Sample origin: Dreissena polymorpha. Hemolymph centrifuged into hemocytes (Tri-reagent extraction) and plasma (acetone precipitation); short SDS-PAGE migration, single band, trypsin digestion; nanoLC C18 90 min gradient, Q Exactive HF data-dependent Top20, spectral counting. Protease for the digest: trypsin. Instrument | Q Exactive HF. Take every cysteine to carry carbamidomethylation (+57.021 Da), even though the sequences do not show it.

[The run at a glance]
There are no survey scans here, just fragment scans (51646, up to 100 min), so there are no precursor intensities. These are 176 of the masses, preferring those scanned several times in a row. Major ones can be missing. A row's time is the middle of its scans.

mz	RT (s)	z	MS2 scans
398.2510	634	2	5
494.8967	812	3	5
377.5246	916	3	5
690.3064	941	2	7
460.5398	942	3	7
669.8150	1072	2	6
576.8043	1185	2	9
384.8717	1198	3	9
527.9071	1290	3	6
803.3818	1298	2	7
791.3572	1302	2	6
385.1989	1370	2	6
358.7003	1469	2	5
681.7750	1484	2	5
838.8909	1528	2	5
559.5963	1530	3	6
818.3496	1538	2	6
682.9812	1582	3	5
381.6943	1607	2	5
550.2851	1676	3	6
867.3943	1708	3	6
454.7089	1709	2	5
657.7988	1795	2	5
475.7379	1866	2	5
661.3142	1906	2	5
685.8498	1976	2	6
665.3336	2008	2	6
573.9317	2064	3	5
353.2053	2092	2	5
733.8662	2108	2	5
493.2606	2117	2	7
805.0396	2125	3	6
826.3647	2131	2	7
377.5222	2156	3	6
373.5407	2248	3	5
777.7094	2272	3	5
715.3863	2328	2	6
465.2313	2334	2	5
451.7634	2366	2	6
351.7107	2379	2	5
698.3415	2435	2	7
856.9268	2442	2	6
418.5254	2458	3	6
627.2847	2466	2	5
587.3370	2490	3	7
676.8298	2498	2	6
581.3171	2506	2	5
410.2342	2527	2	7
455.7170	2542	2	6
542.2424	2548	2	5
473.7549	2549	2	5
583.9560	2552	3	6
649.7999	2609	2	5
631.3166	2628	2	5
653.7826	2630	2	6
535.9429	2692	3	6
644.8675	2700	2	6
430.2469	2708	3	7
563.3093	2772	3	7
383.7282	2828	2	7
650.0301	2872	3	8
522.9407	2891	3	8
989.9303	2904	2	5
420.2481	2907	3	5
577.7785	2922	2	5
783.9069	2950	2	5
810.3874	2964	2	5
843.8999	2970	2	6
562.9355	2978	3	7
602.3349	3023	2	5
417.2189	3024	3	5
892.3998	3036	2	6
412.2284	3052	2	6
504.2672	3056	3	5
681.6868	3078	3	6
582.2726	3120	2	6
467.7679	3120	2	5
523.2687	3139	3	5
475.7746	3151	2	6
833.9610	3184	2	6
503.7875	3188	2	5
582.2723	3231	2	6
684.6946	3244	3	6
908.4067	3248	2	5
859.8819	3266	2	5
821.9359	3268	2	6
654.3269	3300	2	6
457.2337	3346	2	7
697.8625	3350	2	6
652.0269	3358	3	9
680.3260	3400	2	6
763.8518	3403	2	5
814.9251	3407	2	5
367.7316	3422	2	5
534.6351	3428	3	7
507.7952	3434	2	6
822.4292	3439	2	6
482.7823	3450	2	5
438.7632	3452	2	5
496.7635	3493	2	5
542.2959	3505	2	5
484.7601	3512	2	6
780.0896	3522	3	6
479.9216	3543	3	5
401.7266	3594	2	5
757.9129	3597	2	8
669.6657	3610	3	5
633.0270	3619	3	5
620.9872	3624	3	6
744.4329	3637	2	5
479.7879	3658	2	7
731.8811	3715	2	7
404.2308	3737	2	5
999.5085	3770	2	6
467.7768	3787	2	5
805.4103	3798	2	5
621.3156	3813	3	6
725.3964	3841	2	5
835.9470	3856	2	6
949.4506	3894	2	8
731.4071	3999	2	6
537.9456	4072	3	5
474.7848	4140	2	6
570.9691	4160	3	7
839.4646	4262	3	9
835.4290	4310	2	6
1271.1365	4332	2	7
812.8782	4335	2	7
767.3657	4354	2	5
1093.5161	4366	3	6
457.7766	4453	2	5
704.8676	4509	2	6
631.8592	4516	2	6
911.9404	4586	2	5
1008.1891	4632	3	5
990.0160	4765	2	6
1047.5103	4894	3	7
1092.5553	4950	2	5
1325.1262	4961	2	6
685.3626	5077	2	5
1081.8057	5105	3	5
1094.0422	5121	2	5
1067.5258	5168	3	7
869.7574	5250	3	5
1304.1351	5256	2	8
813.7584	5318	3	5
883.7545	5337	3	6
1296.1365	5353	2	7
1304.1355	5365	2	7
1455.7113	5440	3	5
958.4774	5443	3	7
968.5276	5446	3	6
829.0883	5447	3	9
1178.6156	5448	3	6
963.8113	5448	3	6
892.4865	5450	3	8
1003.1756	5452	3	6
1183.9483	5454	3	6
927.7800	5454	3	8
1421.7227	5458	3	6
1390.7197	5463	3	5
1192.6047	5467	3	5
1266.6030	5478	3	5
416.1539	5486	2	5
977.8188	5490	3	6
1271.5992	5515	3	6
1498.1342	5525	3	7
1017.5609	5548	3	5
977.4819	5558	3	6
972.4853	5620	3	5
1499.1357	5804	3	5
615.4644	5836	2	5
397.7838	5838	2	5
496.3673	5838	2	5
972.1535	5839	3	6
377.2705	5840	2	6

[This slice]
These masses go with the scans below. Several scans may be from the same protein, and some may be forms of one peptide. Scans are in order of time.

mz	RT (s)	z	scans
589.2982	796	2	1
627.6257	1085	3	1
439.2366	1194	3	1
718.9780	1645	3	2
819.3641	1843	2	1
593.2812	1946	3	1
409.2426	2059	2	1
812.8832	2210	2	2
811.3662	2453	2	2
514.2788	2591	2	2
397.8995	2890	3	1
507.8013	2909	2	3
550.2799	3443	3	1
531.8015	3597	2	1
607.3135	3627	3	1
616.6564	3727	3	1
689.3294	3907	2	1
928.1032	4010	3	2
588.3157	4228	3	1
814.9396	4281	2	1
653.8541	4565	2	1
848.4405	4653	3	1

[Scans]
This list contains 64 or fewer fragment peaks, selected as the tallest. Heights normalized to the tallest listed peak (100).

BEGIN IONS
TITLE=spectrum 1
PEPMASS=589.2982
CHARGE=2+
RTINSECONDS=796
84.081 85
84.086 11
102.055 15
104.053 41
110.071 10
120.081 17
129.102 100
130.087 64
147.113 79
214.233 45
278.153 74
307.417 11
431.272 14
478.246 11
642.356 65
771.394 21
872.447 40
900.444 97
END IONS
Fragment assignments:
147.113  y1 +K
278.153  y2 +M
642.356  b5
771.394  b6 +E
900.444  b7 +E
129.102  y1-H2O
130.087  y1-NH3
872.447  a7
84.081  immonium K-NH3
102.055  immonium E
104.053  immonium M
Match: KREIDEEMK, firm

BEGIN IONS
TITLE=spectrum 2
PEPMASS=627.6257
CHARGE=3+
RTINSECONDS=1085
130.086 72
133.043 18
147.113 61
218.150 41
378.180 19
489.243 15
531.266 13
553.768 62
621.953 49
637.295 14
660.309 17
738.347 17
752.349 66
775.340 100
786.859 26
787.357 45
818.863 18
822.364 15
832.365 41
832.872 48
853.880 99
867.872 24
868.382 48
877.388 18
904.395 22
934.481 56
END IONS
Fragment assignments:
147.113  y1 +K
218.150  y2 +A
378.180  y3 +C
489.243  y8++
553.768  y9++ +E
531.266  b4
660.309  b5 +E
775.340  b6 +D
904.395  b7 +E
637.295  b10++ +NVR
752.349  b12++ +TE
832.365  b13++ +C
867.872  b14++ +A
130.086  y1-NH3
853.880  y14-H2O++
621.953  precursor-NH3+++
133.043  immonium C(cam)
832.872  b13++ iso1
Match: RLTCEDENVRTECAK, firm

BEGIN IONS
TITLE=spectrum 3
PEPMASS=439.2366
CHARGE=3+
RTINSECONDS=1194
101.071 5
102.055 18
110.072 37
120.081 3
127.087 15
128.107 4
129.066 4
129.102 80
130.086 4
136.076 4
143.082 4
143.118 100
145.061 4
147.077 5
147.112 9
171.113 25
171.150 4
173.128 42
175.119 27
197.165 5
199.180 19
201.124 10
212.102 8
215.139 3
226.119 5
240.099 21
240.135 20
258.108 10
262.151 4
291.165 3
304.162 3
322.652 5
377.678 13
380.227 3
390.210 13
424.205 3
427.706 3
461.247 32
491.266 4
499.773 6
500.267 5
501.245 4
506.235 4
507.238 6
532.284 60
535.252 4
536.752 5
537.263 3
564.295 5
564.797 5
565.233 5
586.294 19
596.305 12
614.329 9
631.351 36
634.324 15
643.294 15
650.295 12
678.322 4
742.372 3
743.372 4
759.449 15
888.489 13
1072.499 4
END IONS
Fragment assignments:
175.119  y1 +R
262.151  y2 +S
390.210  y3 +Q
461.247  y4 +A
532.284  y5 +A
631.351  y6 +V
759.449  y7 +K
380.227  y7++
888.489  y8 +E
171.113  b2 +GL
614.329  y6-NH3
499.773  y9-H2O++
500.267  y9-NH3++
564.295  y10-H2O++
143.118  a2
143.082  AA internal
240.099  EQ-H2O internal
258.108  EQ internal
101.071  immonium Q
102.055  immonium E
564.797  y10-H2O++ iso1
Match: GLEQEKVAAQSR, firm

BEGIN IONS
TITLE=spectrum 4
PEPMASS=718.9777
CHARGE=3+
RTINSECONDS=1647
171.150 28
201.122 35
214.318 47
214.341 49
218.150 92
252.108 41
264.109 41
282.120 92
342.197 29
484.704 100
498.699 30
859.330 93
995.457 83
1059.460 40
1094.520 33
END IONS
Fragment assignments:
218.150  y2 +AK
1059.460  y9
282.120  b3 +SGH
859.330  b8
498.699  b9++ +H
201.122  y2-NH3
995.457  y9-CH4SO
264.109  b3-H2O
252.108  HN internal
Match: SGHNDANYHVCTSM(ox)QAFAK picked at isotope +1, good

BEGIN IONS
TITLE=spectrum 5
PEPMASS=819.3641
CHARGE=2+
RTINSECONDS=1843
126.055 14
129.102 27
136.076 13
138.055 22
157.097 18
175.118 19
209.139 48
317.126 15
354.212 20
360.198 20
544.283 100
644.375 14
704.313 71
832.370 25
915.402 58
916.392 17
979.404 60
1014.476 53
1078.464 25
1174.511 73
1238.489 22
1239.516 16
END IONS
Fragment assignments:
175.118  y1 +R
360.198  y3 +GQ
544.283  y5 +PS
704.313  y6 +C
832.370  y7 +Q
979.404  y8 +M(ox)
1078.464  y9 +V
1238.489  y10 +C
157.097  b2 +GV
915.402  y8-CH4SO
1014.476  y9-CH4SO
1174.511  y10-CH4SO
916.392  b9-H2O
129.102  a2
Match: GVGSVCVM(ox)QCPSGQR, firm

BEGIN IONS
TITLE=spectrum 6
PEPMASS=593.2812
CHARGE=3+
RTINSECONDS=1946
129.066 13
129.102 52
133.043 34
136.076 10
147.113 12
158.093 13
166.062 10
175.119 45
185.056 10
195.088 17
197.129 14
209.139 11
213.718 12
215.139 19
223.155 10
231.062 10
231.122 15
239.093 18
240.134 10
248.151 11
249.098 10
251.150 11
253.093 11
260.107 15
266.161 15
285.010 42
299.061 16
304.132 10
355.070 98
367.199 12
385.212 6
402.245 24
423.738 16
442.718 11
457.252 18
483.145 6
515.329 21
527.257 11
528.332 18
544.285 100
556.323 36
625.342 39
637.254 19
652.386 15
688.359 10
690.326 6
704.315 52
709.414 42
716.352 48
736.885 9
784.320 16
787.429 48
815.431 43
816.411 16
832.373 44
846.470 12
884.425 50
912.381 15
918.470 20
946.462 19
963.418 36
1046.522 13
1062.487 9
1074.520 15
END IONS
Relative to scan 5, this peptide measures about 140.11 Da heavier. The peaks in common include that scan's y1, y5, y6 and y7.
Fragment assignments:
175.119  y1 +R
544.285  y5
704.315  y6 +C
832.373  y7 +Q
963.418  y8 +M
1062.487  y9 +V
457.252  b5
556.323  b6 +V
716.352  b7 +C
946.462  b9 +VM
1074.520  b10 +Q
158.093  y1-NH3
527.257  y5-NH3
688.359  a7
918.470  a9
1046.522  a10
133.043  immonium C(cam)
Match: RGVGSVCVMQCPSGQR, firm

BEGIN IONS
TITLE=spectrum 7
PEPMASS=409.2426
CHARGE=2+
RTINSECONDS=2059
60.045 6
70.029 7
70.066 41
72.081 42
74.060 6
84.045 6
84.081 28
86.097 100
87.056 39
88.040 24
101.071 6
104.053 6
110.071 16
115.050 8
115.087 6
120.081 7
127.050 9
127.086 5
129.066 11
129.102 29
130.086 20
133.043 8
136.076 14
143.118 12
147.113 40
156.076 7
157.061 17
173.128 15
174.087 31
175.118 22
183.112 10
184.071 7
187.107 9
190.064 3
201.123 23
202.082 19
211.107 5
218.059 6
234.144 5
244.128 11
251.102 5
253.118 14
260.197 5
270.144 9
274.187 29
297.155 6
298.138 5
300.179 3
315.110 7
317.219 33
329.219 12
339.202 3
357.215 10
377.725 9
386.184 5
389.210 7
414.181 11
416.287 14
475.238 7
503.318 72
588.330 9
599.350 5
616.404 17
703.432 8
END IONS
Fragment assignments:
147.113  y1 +K
503.318  y5
616.404  y6 +L
202.082  b2 +SN
129.102  y1-H2O
130.086  y1-NH3
357.215  y7-NH3++
184.071  b2-H2O
297.155  b3-H2O
298.138  b3-NH3
60.045  a1
174.087  a2
72.081  immonium V
84.081  immonium K-NH3
86.097  immonium L/I
87.056  immonium N
Match: SNLASVVK, tentative

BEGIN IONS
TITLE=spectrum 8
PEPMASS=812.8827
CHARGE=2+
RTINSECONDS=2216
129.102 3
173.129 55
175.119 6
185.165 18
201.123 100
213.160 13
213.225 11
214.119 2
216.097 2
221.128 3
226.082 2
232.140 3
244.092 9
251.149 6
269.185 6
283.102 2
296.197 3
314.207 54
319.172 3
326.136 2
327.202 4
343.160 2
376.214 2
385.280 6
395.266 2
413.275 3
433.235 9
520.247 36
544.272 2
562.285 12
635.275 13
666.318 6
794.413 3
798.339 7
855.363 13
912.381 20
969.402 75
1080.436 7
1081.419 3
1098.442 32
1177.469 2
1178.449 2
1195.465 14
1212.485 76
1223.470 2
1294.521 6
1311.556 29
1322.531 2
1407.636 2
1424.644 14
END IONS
Fragment assignments:
175.119  y1 +R
232.140  y2 +G
319.172  y3 +S
520.247  y5 +SN
635.275  y6 +D
798.339  y7 +Y
855.363  y8 +G
912.381  y9 +G
969.402  y10 +G
1098.442  y11 +E
1212.485  y12 +N
1311.556  y13 +V
1424.644  y14 +L
201.123  b2 +TV
314.207  b3 +L
413.275  b4 +V
1080.436  y11-H2O
1081.419  y11-NH3
1195.465  y12-NH3
1294.521  y13-NH3
296.197  b3-H2O
395.266  b4-H2O
173.129  a2
385.280  a4
185.165  VL-CO internal
213.160  VL internal
214.119  VN internal
216.097  NE-CO internal
226.082  NE-H2O internal
244.092  NE internal
327.202  LVN internal
343.160  VNE internal
Match: TVLVNEGGGYDSNSGR, firm

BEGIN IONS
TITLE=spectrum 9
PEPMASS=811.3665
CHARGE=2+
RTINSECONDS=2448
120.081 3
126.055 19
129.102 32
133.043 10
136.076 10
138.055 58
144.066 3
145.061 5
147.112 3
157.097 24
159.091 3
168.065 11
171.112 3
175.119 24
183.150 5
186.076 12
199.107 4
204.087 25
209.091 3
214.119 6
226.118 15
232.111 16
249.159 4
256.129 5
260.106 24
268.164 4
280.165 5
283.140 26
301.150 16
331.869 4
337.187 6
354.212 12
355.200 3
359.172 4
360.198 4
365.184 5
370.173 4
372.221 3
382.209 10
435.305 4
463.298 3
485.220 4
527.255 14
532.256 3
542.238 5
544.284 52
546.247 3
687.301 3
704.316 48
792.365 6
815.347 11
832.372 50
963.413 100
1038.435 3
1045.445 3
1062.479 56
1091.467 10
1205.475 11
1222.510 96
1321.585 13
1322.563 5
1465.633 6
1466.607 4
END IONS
Against scan 5, this peptide measures about 16.00 Da lighter. The peaks in common include that scan's b2, y1, y3, y5, y6 and y7. Moved by the same mass: that scan's y8 to 963.413, y9 to 1062.479, y10 to 1222.510.
Fragment assignments:
175.119  y1 +R
360.198  y3 +GQ
544.284  y5 +PS
704.316  y6 +C
832.372  y7 +Q
963.413  y8 +M
1062.479  y9 +V
1222.510  y10 +C
1321.585  y11 +V
1465.633  y13 +GS
157.097  b2 +GV
214.119  b3 +G
301.150  b4 +S
527.255  y5-NH3
815.347  y7-NH3
1045.445  y9-NH3
1205.475  y10-NH3
283.140  b4-H2O
382.209  b5-H2O
542.238  b6-H2O
129.102  a2
145.061  GS internal
232.111  VC-CO internal
260.106  VC internal
359.172  VCV internal
370.173  PSGQ internal
133.043  immonium C(cam)
Match: GVGSVCVMQCPSGQR, firm

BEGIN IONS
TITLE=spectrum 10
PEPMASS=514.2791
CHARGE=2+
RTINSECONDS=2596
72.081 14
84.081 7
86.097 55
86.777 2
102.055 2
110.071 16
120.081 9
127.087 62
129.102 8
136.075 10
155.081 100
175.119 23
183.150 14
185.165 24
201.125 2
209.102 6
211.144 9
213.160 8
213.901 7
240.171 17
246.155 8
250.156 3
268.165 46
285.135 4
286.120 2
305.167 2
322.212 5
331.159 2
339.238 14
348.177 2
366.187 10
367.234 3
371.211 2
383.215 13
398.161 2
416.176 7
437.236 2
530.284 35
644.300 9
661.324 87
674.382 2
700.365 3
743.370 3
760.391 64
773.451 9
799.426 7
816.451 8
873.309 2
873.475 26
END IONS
Fragment assignments:
175.119  y1 +R
246.155  y2 +A
383.215  y3 +H
530.284  y4 +F
661.324  y5 +M
760.391  y6 +V
873.475  y7 +L
155.081  b2 +GP
268.165  b3 +L
367.234  b4 +V
366.187  y3-NH3
644.300  y5-NH3
743.370  y6-NH3
250.156  b3-H2O
127.087  a2
240.171  a3
339.238  a4
183.150  PL-CO internal
185.165  LV-CO internal
209.102  HA internal
211.144  PL internal
213.160  LV internal
285.135  FH internal
416.176  MFH internal
72.081  immonium V
86.097  immonium L/I
110.071  immonium H
120.081  immonium F
Match: GPLVMFHAR, firm

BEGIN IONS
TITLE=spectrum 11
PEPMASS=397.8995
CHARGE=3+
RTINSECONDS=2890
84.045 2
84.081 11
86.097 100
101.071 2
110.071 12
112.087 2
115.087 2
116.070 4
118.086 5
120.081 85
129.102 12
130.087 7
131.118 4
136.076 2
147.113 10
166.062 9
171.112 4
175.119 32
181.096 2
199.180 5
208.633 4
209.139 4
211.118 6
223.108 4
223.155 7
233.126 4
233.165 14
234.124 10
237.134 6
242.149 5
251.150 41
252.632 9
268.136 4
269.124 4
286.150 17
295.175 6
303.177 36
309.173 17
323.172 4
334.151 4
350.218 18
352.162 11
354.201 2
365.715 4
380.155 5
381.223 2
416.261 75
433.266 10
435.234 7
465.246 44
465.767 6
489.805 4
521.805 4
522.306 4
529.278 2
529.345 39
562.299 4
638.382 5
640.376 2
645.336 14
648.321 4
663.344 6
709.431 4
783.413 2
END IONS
Fragment assignments:
175.119  y1 +R
303.177  y2 +Q
416.261  y3 +L
208.633  y3++
529.345  y4 +L
251.150  b2 +LH
350.218  b3 +V
465.246  b4 +D
233.126  b4++
562.299  b5 +P
663.344  b6 +T
286.150  y2-NH3
709.431  y6-H2O
645.336  b6-H2O
323.172  b6-H2O++
223.155  a2
209.139  HV-CO internal
237.134  HV internal
242.149  LQ internal
352.162  HVD internal
84.045  immonium Q-NH3
86.097  immonium L/I
101.071  immonium Q
110.071  immonium H
112.087  immonium R-NH3
Match: LHVDPTLLQR, firm

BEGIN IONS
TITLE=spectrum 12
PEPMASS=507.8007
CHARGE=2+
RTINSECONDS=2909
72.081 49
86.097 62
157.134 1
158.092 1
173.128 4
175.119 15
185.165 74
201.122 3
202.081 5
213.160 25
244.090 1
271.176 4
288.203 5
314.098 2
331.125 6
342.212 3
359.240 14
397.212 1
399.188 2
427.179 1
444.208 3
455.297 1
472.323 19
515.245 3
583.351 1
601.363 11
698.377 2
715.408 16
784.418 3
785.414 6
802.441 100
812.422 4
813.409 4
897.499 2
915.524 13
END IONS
Fragment assignments:
175.119  y1 +R
288.203  y2 +L
359.240  y3 +A
472.323  y4 +L
601.363  y5 +E
715.408  y6 +N
802.441  y7 +S
915.524  y8 +L
213.160  b2 +VL
158.092  y1-NH3
271.176  y2-NH3
342.212  y3-NH3
455.297  y4-NH3
583.351  y5-H2O
698.377  y6-NH3
785.414  y7-NH3
185.165  a2
173.128  LS-CO internal
201.122  LS internal
202.081  SN internal
244.090  NE internal
331.125  SNE internal
444.208  LSNE internal
72.081  immonium V
86.097  immonium L/I
Match: VLSNELALR, firm

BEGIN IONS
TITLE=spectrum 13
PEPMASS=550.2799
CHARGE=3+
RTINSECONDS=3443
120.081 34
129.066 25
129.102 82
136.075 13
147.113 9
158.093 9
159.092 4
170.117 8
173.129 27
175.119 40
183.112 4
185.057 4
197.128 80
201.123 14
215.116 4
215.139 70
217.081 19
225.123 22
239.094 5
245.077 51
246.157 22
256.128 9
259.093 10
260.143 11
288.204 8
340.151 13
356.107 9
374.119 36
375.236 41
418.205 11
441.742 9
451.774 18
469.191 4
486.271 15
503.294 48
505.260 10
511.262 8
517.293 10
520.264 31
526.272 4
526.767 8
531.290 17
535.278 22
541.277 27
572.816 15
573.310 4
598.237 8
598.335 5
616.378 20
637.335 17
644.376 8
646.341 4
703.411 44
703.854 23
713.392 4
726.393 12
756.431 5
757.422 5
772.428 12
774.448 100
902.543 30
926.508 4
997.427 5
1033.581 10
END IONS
Fragment assignments:
175.119  y1 +R
288.204  y2 +L
375.236  y3 +S
503.294  y4 +Q
616.378  y5 +L
703.411  y6 +S
774.448  y7 +A
902.543  y8 +K
451.774  y8++
1033.581  y9 +M
517.293  y9++
646.341  y11++ +EE
703.854  y12++ +D
158.093  y1-NH3
486.271  y4-NH3
756.431  y7-H2O
757.422  y7-NH3
572.816  y10-H2O++
637.335  y11-H2O++
225.123  b2-H2O
340.151  b3-H2O
469.191  b4-H2O
598.237  b5-H2O
215.139  a2
173.129  SL-CO internal
183.112  SL-H2O internal
201.123  SL internal
217.081  DE-CO internal
245.077  DE internal
259.093  EE internal
260.143  MK internal
356.107  DEE-H2O internal
374.119  DEE internal
Match: EIDEEMKASLQSLR, firm

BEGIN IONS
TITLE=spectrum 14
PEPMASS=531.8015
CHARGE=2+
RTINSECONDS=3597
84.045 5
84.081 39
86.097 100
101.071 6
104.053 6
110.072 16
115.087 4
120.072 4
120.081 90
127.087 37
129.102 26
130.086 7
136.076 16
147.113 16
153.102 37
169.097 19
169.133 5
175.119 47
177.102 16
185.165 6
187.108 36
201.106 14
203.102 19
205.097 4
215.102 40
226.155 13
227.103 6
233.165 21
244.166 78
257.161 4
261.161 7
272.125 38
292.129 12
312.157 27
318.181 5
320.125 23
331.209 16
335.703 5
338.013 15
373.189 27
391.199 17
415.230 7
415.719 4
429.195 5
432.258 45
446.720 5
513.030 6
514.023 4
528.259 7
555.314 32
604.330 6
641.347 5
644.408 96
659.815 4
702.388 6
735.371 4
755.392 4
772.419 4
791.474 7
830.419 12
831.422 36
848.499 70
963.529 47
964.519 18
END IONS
Fragment assignments:
175.119  y1 +R
331.209  y3 +GV
432.258  y4 +T
644.408  y6 +LV
791.474  y7 +F
848.499  y8 +G
963.529  y9 +D
215.102  b2 +VD
272.125  b3 +G
257.161  y2-NH3
415.230  y4-NH3
187.108  a2
177.102  GF-CO internal
205.097  GF internal
233.165  FL-CO internal
261.161  FL internal
318.181  GFL internal
320.125  DGF internal
86.097  immonium L/I
120.081  immonium F
Match: VDGFLVTGVR, firm

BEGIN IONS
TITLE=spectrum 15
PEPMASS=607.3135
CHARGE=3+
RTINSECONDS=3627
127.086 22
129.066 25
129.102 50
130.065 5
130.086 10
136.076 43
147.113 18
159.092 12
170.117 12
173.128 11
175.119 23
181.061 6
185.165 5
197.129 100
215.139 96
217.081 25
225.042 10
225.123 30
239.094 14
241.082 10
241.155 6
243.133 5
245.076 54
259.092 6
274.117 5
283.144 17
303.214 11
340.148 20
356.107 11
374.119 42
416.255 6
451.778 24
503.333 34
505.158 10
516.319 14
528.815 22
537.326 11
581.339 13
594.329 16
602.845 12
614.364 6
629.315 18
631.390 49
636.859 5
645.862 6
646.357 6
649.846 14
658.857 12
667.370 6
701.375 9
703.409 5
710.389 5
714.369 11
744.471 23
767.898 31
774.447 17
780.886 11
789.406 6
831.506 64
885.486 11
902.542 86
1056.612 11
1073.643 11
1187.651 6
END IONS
Relative to scan 13, the neutral mass is about 171.10 Da heavier. Moved by the same mass, divided by the ion's charge: scan 13's y8 to 1073.643 (y9 here), y8++ to 537.326 (y9++ here), y9++ to 602.845 (y10++ here), y12++ to 789.406 (y13++ here).
Fragment assignments:
147.113  y1 +K
303.214  y2 +R
503.333  y4 +SL
631.390  y5 +Q
744.471  y6 +L
831.506  y7 +S
416.255  y7++
902.542  y8 +A
451.778  y8++
1073.643  y9 +K(carb)
537.326  y9++
602.845  y10++ +M
667.370  y11++ +E
789.406  y13++ +DE
243.133  b2 +EI
129.102  y1-H2O
130.086  y1-NH3
614.364  y5-NH3
1056.612  y9-NH3
528.815  y9-NH3++
1187.651  y10-NH3
594.329  y10-NH3++
658.857  y11-NH3++
780.886  y13-NH3++
225.123  b2-H2O
340.148  b3-H2O
215.139  a2
217.081  DE-CO internal
241.082  EE-H2O internal
245.076  DE internal
259.092  EE internal
356.107  DEE-H2O internal
374.119  DEE internal
505.158  DEEM internal
Match: EIDEEMK(carb)ASLQSLRK, good

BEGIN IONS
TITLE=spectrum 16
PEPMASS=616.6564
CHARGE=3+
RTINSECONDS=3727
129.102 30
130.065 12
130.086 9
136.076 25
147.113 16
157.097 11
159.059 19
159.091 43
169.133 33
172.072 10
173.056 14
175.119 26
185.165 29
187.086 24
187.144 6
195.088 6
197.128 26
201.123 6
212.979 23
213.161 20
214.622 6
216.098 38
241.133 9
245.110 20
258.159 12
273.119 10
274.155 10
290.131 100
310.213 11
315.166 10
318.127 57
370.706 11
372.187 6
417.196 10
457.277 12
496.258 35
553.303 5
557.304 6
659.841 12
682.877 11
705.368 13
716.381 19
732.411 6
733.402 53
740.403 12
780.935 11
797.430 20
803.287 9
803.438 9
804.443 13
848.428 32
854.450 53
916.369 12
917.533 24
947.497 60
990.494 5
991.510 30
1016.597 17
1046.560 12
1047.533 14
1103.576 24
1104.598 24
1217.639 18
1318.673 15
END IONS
Fragment assignments:
175.119  y1 +R
740.403  y8
370.706  y8++
797.430  y9 +G
854.450  y10 +G
991.510  y11 +H
496.258  y11++
1104.598  y12 +L
682.877  y14++ +IF
732.411  y15++ +V
780.935  y16++ +P
173.056  b2 +DG
1318.673  b14
659.841  b14++
172.072  GGG internal
310.213  PVI internal
315.166  GGIS internal
Match: DGNPVIFLHGGPGGGISPR picked at isotope +1, good

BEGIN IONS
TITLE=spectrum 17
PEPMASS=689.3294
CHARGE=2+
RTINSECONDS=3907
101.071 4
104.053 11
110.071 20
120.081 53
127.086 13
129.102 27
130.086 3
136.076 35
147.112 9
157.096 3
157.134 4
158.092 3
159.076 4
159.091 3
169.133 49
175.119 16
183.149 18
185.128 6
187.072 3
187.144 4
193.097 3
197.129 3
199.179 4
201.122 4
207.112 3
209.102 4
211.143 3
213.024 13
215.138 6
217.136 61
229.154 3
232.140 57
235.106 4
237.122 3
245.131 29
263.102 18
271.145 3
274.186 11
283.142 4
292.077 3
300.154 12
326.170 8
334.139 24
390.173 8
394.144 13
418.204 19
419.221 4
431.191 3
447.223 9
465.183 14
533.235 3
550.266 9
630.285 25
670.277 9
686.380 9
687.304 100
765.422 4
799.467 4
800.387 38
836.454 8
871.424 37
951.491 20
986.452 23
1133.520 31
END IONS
Fragment assignments:
175.119  y1 +R
232.140  y2 +G
418.204  y4 +AD
533.235  y5 +D
630.285  y6 +P
687.304  y7 +G
800.387  y8 +I
871.424  y9 +A
986.452  y10 +D
1133.520  y11 +F
245.131  b2 +IM
158.092  y1-NH3
670.277  y7-NH3
217.136  a2
157.134  AI-CO internal
159.076  DA-CO internal
185.128  AI internal
187.072  DA internal
235.106  FD-CO internal
263.102  FD internal
300.154  DAI internal
334.139  FDA internal
394.144  MFD internal
447.223  FDAI internal
465.183  MFDA internal
104.053  immonium M
120.081  immonium F
Match: IMFDAIGPDADGR, firm

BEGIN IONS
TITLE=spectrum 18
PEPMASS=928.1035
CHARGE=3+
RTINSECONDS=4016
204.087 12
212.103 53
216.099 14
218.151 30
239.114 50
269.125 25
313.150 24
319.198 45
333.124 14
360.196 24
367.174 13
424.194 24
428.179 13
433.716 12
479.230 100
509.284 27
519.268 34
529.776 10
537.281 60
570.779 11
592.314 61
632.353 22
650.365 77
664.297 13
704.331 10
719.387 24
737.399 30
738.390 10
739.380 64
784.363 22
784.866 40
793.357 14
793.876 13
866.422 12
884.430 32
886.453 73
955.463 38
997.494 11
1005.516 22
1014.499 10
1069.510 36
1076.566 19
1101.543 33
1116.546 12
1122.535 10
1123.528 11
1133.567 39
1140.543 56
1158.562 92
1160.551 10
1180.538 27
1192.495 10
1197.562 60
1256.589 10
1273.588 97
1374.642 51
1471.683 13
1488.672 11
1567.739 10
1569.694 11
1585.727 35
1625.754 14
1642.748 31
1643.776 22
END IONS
Fragment assignments:
218.151  y2 +AK
319.198  y3 +T
479.230  y4 +C
592.314  y5 +L
739.380  y6 +F
886.453  y7 +F
1014.499  y8 +Q
1101.543  y9 +S
1158.562  y10 +G
239.114  b2 +HT
367.174  b4 +GA
424.194  b5 +G
537.281  b6 +I
650.365  b7 +L
737.399  b8 +S
884.430  b9 +M(ox)
955.463  b10 +A
1069.510  b11 +N
1140.543  b12 +A
570.779  b12++
1197.562  b13 +G
997.494  y8-NH3
1567.739  y14-NH3
784.363  y14-NH3++
519.268  b6-H2O
632.353  b7-H2O
719.387  b8-H2O
360.196  b8-H2O++
866.422  b9-H2O
433.716  b9-H2O++
1005.516  b11-CH4SO
1122.535  b12-H2O
1123.528  b12-NH3
1133.567  b13-CH4SO
1180.538  b13-NH3
1273.588  b25-H2O++
509.284  a6
212.103  PN internal
216.099  NT internal
269.125  GPN internal
313.150  PNT internal
333.124  M(ox)AN internal
784.866  y14-NH3++ iso1
Match: HTGAGILSM(ox)ANAGPNTNGSQFFLCTAK picked at isotope +1, good

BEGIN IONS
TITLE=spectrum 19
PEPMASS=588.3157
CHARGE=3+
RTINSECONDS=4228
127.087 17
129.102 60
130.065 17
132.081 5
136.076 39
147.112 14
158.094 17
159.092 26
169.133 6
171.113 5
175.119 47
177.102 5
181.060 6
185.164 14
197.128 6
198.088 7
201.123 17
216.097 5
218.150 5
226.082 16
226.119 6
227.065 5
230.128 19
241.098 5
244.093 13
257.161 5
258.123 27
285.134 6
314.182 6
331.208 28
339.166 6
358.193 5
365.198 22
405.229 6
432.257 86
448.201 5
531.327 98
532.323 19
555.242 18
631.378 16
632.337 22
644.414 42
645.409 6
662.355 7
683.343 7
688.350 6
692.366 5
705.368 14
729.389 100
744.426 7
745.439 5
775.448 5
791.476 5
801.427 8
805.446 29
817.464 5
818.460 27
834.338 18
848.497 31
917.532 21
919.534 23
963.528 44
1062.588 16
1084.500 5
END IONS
Relative to scan 14, this peptide measures about 700.34 Da heavier. Recurring here: that scan's y1, y3, y4, y6, y7, y8 and y9.
Fragment assignments:
175.119  y1 +R
331.208  y3 +GV
432.257  y4 +T
531.327  y5 +V
644.414  y6 +L
791.476  y7 +F
848.497  y8 +G
963.528  y9 +D
1062.588  y10 +V
244.093  b2 +QD
158.094  y1-NH3
257.161  y2-NH3
314.182  y3-NH3
226.082  b2-H2O
227.065  b2-NH3
339.166  b3-H2O
555.242  b5-H2O
683.343  b6-H2O
216.097  a2
201.123  VT internal
Match: QDLTDKVDGFLVTGVR, firm

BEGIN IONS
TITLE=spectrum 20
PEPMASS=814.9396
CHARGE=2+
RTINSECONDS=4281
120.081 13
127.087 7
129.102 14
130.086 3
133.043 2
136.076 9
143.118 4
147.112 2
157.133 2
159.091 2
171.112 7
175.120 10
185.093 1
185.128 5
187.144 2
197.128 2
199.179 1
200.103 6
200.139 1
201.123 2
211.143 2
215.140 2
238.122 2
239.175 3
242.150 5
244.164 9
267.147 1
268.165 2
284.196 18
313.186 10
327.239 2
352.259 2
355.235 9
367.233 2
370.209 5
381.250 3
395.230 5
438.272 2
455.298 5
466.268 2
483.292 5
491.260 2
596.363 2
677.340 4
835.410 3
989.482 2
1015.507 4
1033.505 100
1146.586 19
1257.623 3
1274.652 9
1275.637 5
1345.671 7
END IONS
Fragment assignments:
175.120  y1 +R
491.260  y5
677.340  y6 +W
835.410  y8 +SA
1033.505  y10 +PT
1146.586  y11 +L
1274.652  y12 +Q
1345.671  y13 +A
171.112  b2 +GI
284.196  b3 +I
355.235  b4 +A
483.292  b5 +Q
1015.507  y10-H2O
1257.623  y12-NH3
466.268  b5-NH3
143.118  a2
327.239  a4
455.298  a5
157.133  IA-CO internal
185.128  IA internal
200.103  AQ internal
211.143  LP internal
242.150  QL internal
313.186  IAQ internal
159.091  immonium W
Match: GIIAQLPTSAWGTGTR, firm

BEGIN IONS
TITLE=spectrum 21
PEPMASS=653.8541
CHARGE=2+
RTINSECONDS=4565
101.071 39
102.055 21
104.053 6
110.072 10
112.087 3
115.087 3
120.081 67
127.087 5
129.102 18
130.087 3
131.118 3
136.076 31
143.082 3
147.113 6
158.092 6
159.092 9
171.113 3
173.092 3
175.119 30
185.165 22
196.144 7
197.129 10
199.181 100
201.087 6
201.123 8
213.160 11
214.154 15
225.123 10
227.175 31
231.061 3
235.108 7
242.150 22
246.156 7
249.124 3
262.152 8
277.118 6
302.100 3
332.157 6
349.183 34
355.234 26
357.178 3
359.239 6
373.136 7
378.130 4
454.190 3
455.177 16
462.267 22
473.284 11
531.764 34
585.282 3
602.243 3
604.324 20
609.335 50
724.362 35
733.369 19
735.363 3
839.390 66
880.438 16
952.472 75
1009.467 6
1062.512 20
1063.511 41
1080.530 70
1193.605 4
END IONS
Fragment assignments:
175.119  y1 +R
262.152  y2 +S
349.183  y3 +S
462.267  y4 +I
609.335  y5 +F
724.362  y6 +D
839.390  y7 +D
952.472  y8 +L
1080.530  y9 +Q
1193.605  y10 +I
227.175  b2 +II
355.234  b3 +Q
158.092  y1-NH3
332.157  y3-NH3
1062.512  y9-H2O
1063.511  y9-NH3
531.764  y9-H2O++
199.181  a2
201.123  IS internal
214.154  IQ-CO internal
231.061  DD internal
242.150  IQ internal
357.178  QLD internal
378.130  DDF internal
101.071  immonium Q
112.087  immonium R-NH3
120.081  immonium F
Match: IIQLDDFISSR, firm
Probable second peptide in the scan: IVAADDYEAEFEMNLAR/3 at m/z 652.97, with b2 213.160, y2 246.156, y3 359.239, y4 473.284, y5 604.324, y6 733.369, y7 880.438

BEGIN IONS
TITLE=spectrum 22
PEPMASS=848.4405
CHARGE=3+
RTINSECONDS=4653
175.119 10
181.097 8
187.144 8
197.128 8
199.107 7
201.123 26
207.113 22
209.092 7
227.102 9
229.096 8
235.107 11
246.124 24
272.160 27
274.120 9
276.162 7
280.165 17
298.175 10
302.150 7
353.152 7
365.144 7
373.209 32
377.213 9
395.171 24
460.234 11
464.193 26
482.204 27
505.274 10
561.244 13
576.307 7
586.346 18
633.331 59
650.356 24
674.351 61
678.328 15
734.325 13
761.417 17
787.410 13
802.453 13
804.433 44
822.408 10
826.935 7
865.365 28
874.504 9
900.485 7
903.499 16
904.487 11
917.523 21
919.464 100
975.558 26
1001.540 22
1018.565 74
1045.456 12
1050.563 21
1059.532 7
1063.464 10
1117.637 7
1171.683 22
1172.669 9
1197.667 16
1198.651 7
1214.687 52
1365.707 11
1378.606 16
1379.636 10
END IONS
Fragment assignments: no ion series assigned
Match: unassigned

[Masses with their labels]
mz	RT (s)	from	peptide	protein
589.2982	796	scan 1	KREIDEEMK	C1q domain-containing protein (A0A9D4BFD0)
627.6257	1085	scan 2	RLTCEDENVRTECAK	Proline iminopeptidase (A0A9D4HFD0)
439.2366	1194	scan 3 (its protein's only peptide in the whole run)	GLEQEKVAAQSR	Uncharacterized protein (A0A9D4DSG4) (rests on one peptide)
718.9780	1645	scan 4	SGHNDANYHVCTSM(ox)QAFAK picked at isotope +1	C1q domain-containing protein (A0A9D4BFD0)
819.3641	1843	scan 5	GVGSVCVM(ox)QCPSGQR	Uncharacterized protein (A0A9D4L161)
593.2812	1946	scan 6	RGVGSVCVMQCPSGQR	Uncharacterized protein (A0A9D4L161)
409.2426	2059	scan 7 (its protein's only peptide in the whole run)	SNLASVVK (only a guess)	Uncharacterized protein (A0A9D4CXM9), if the peptide is right (rests on one peptide)
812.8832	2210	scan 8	TVLVNEGGGYDSNSGR	C1q domain-containing protein (A0A9D4BFD0)
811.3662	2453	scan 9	GVGSVCVMQCPSGQR	Uncharacterized protein (A0A9D4L161)
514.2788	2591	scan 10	GPLVMFHAR	C1q domain-containing protein (A0A9D4BFD0)
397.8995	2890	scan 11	LHVDPTLLQR	Proline iminopeptidase (A0A9D4HFD0)
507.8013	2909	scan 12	VLSNELALR	C1q domain-containing protein (A0A9D4BFD0)
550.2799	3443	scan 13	EIDEEMKASLQSLR	C1q domain-containing protein (A0A9D4BFD0)
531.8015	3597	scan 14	VDGFLVTGVR	C1q domain-containing protein (A0A9D4BFD0)
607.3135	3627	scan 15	EIDEEMK(carb)ASLQSLRK	C1q domain-containing protein (A0A9D4BFD0)
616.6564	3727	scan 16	DGNPVIFLHGGPGGGISPR picked at isotope +1	Proline iminopeptidase (A0A9D4HFD0)
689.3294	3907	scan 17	IMFDAIGPDADGR	Sarcoplasmic calcium-binding protein (A0A9D4RCU4)
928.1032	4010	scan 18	HTGAGILSM(ox)ANAGPNTNGSQFFLCTAK picked at isotope +1	Peptidyl-prolyl cis-trans isomerase (A0A9D4RLG6)
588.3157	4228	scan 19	QDLTDKVDGFLVTGVR	C1q domain-containing protein (A0A9D4BFD0)
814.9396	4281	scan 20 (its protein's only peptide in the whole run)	GIIAQLPTSAWGTGTR	Uncharacterized protein (A0A9D4GAD2) (rests on one peptide)
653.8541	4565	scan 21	IIQLDDFISSR	Sarcoplasmic calcium-binding protein (A0A9D4RCU4)
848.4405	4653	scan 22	unknown	-

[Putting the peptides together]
- Scans 1, 4, 8, 10, 12, 13, 14, 15 and 19: 9 peptides of C1q domain-containing protein (DPMN_192709, A0A9D4BFD0). These scans cover residues 40-48, 86-102, 109-124, 153-161, 179-194 and 231-249 of its 285 residues.
- Scans 2, 11 and 16: 3 peptides of Proline iminopeptidase (DPMN_057837, A0A9D4HFD0). These scans cover residues 63-81, 211-225 and 237-246 of its 345 residues.
- Scans 5, 6 and 9: 2 peptides of Uncharacterized protein (DPMN_091793, A0A9D4L161). These scans cover residues 52-67 of its 79 residues.
- Scans 17 and 21: 2 peptides of Sarcoplasmic calcium-binding protein (DPMN_026691, A0A9D4RCU4). These scans cover residues 74-84 and 140-152 of its 187 residues.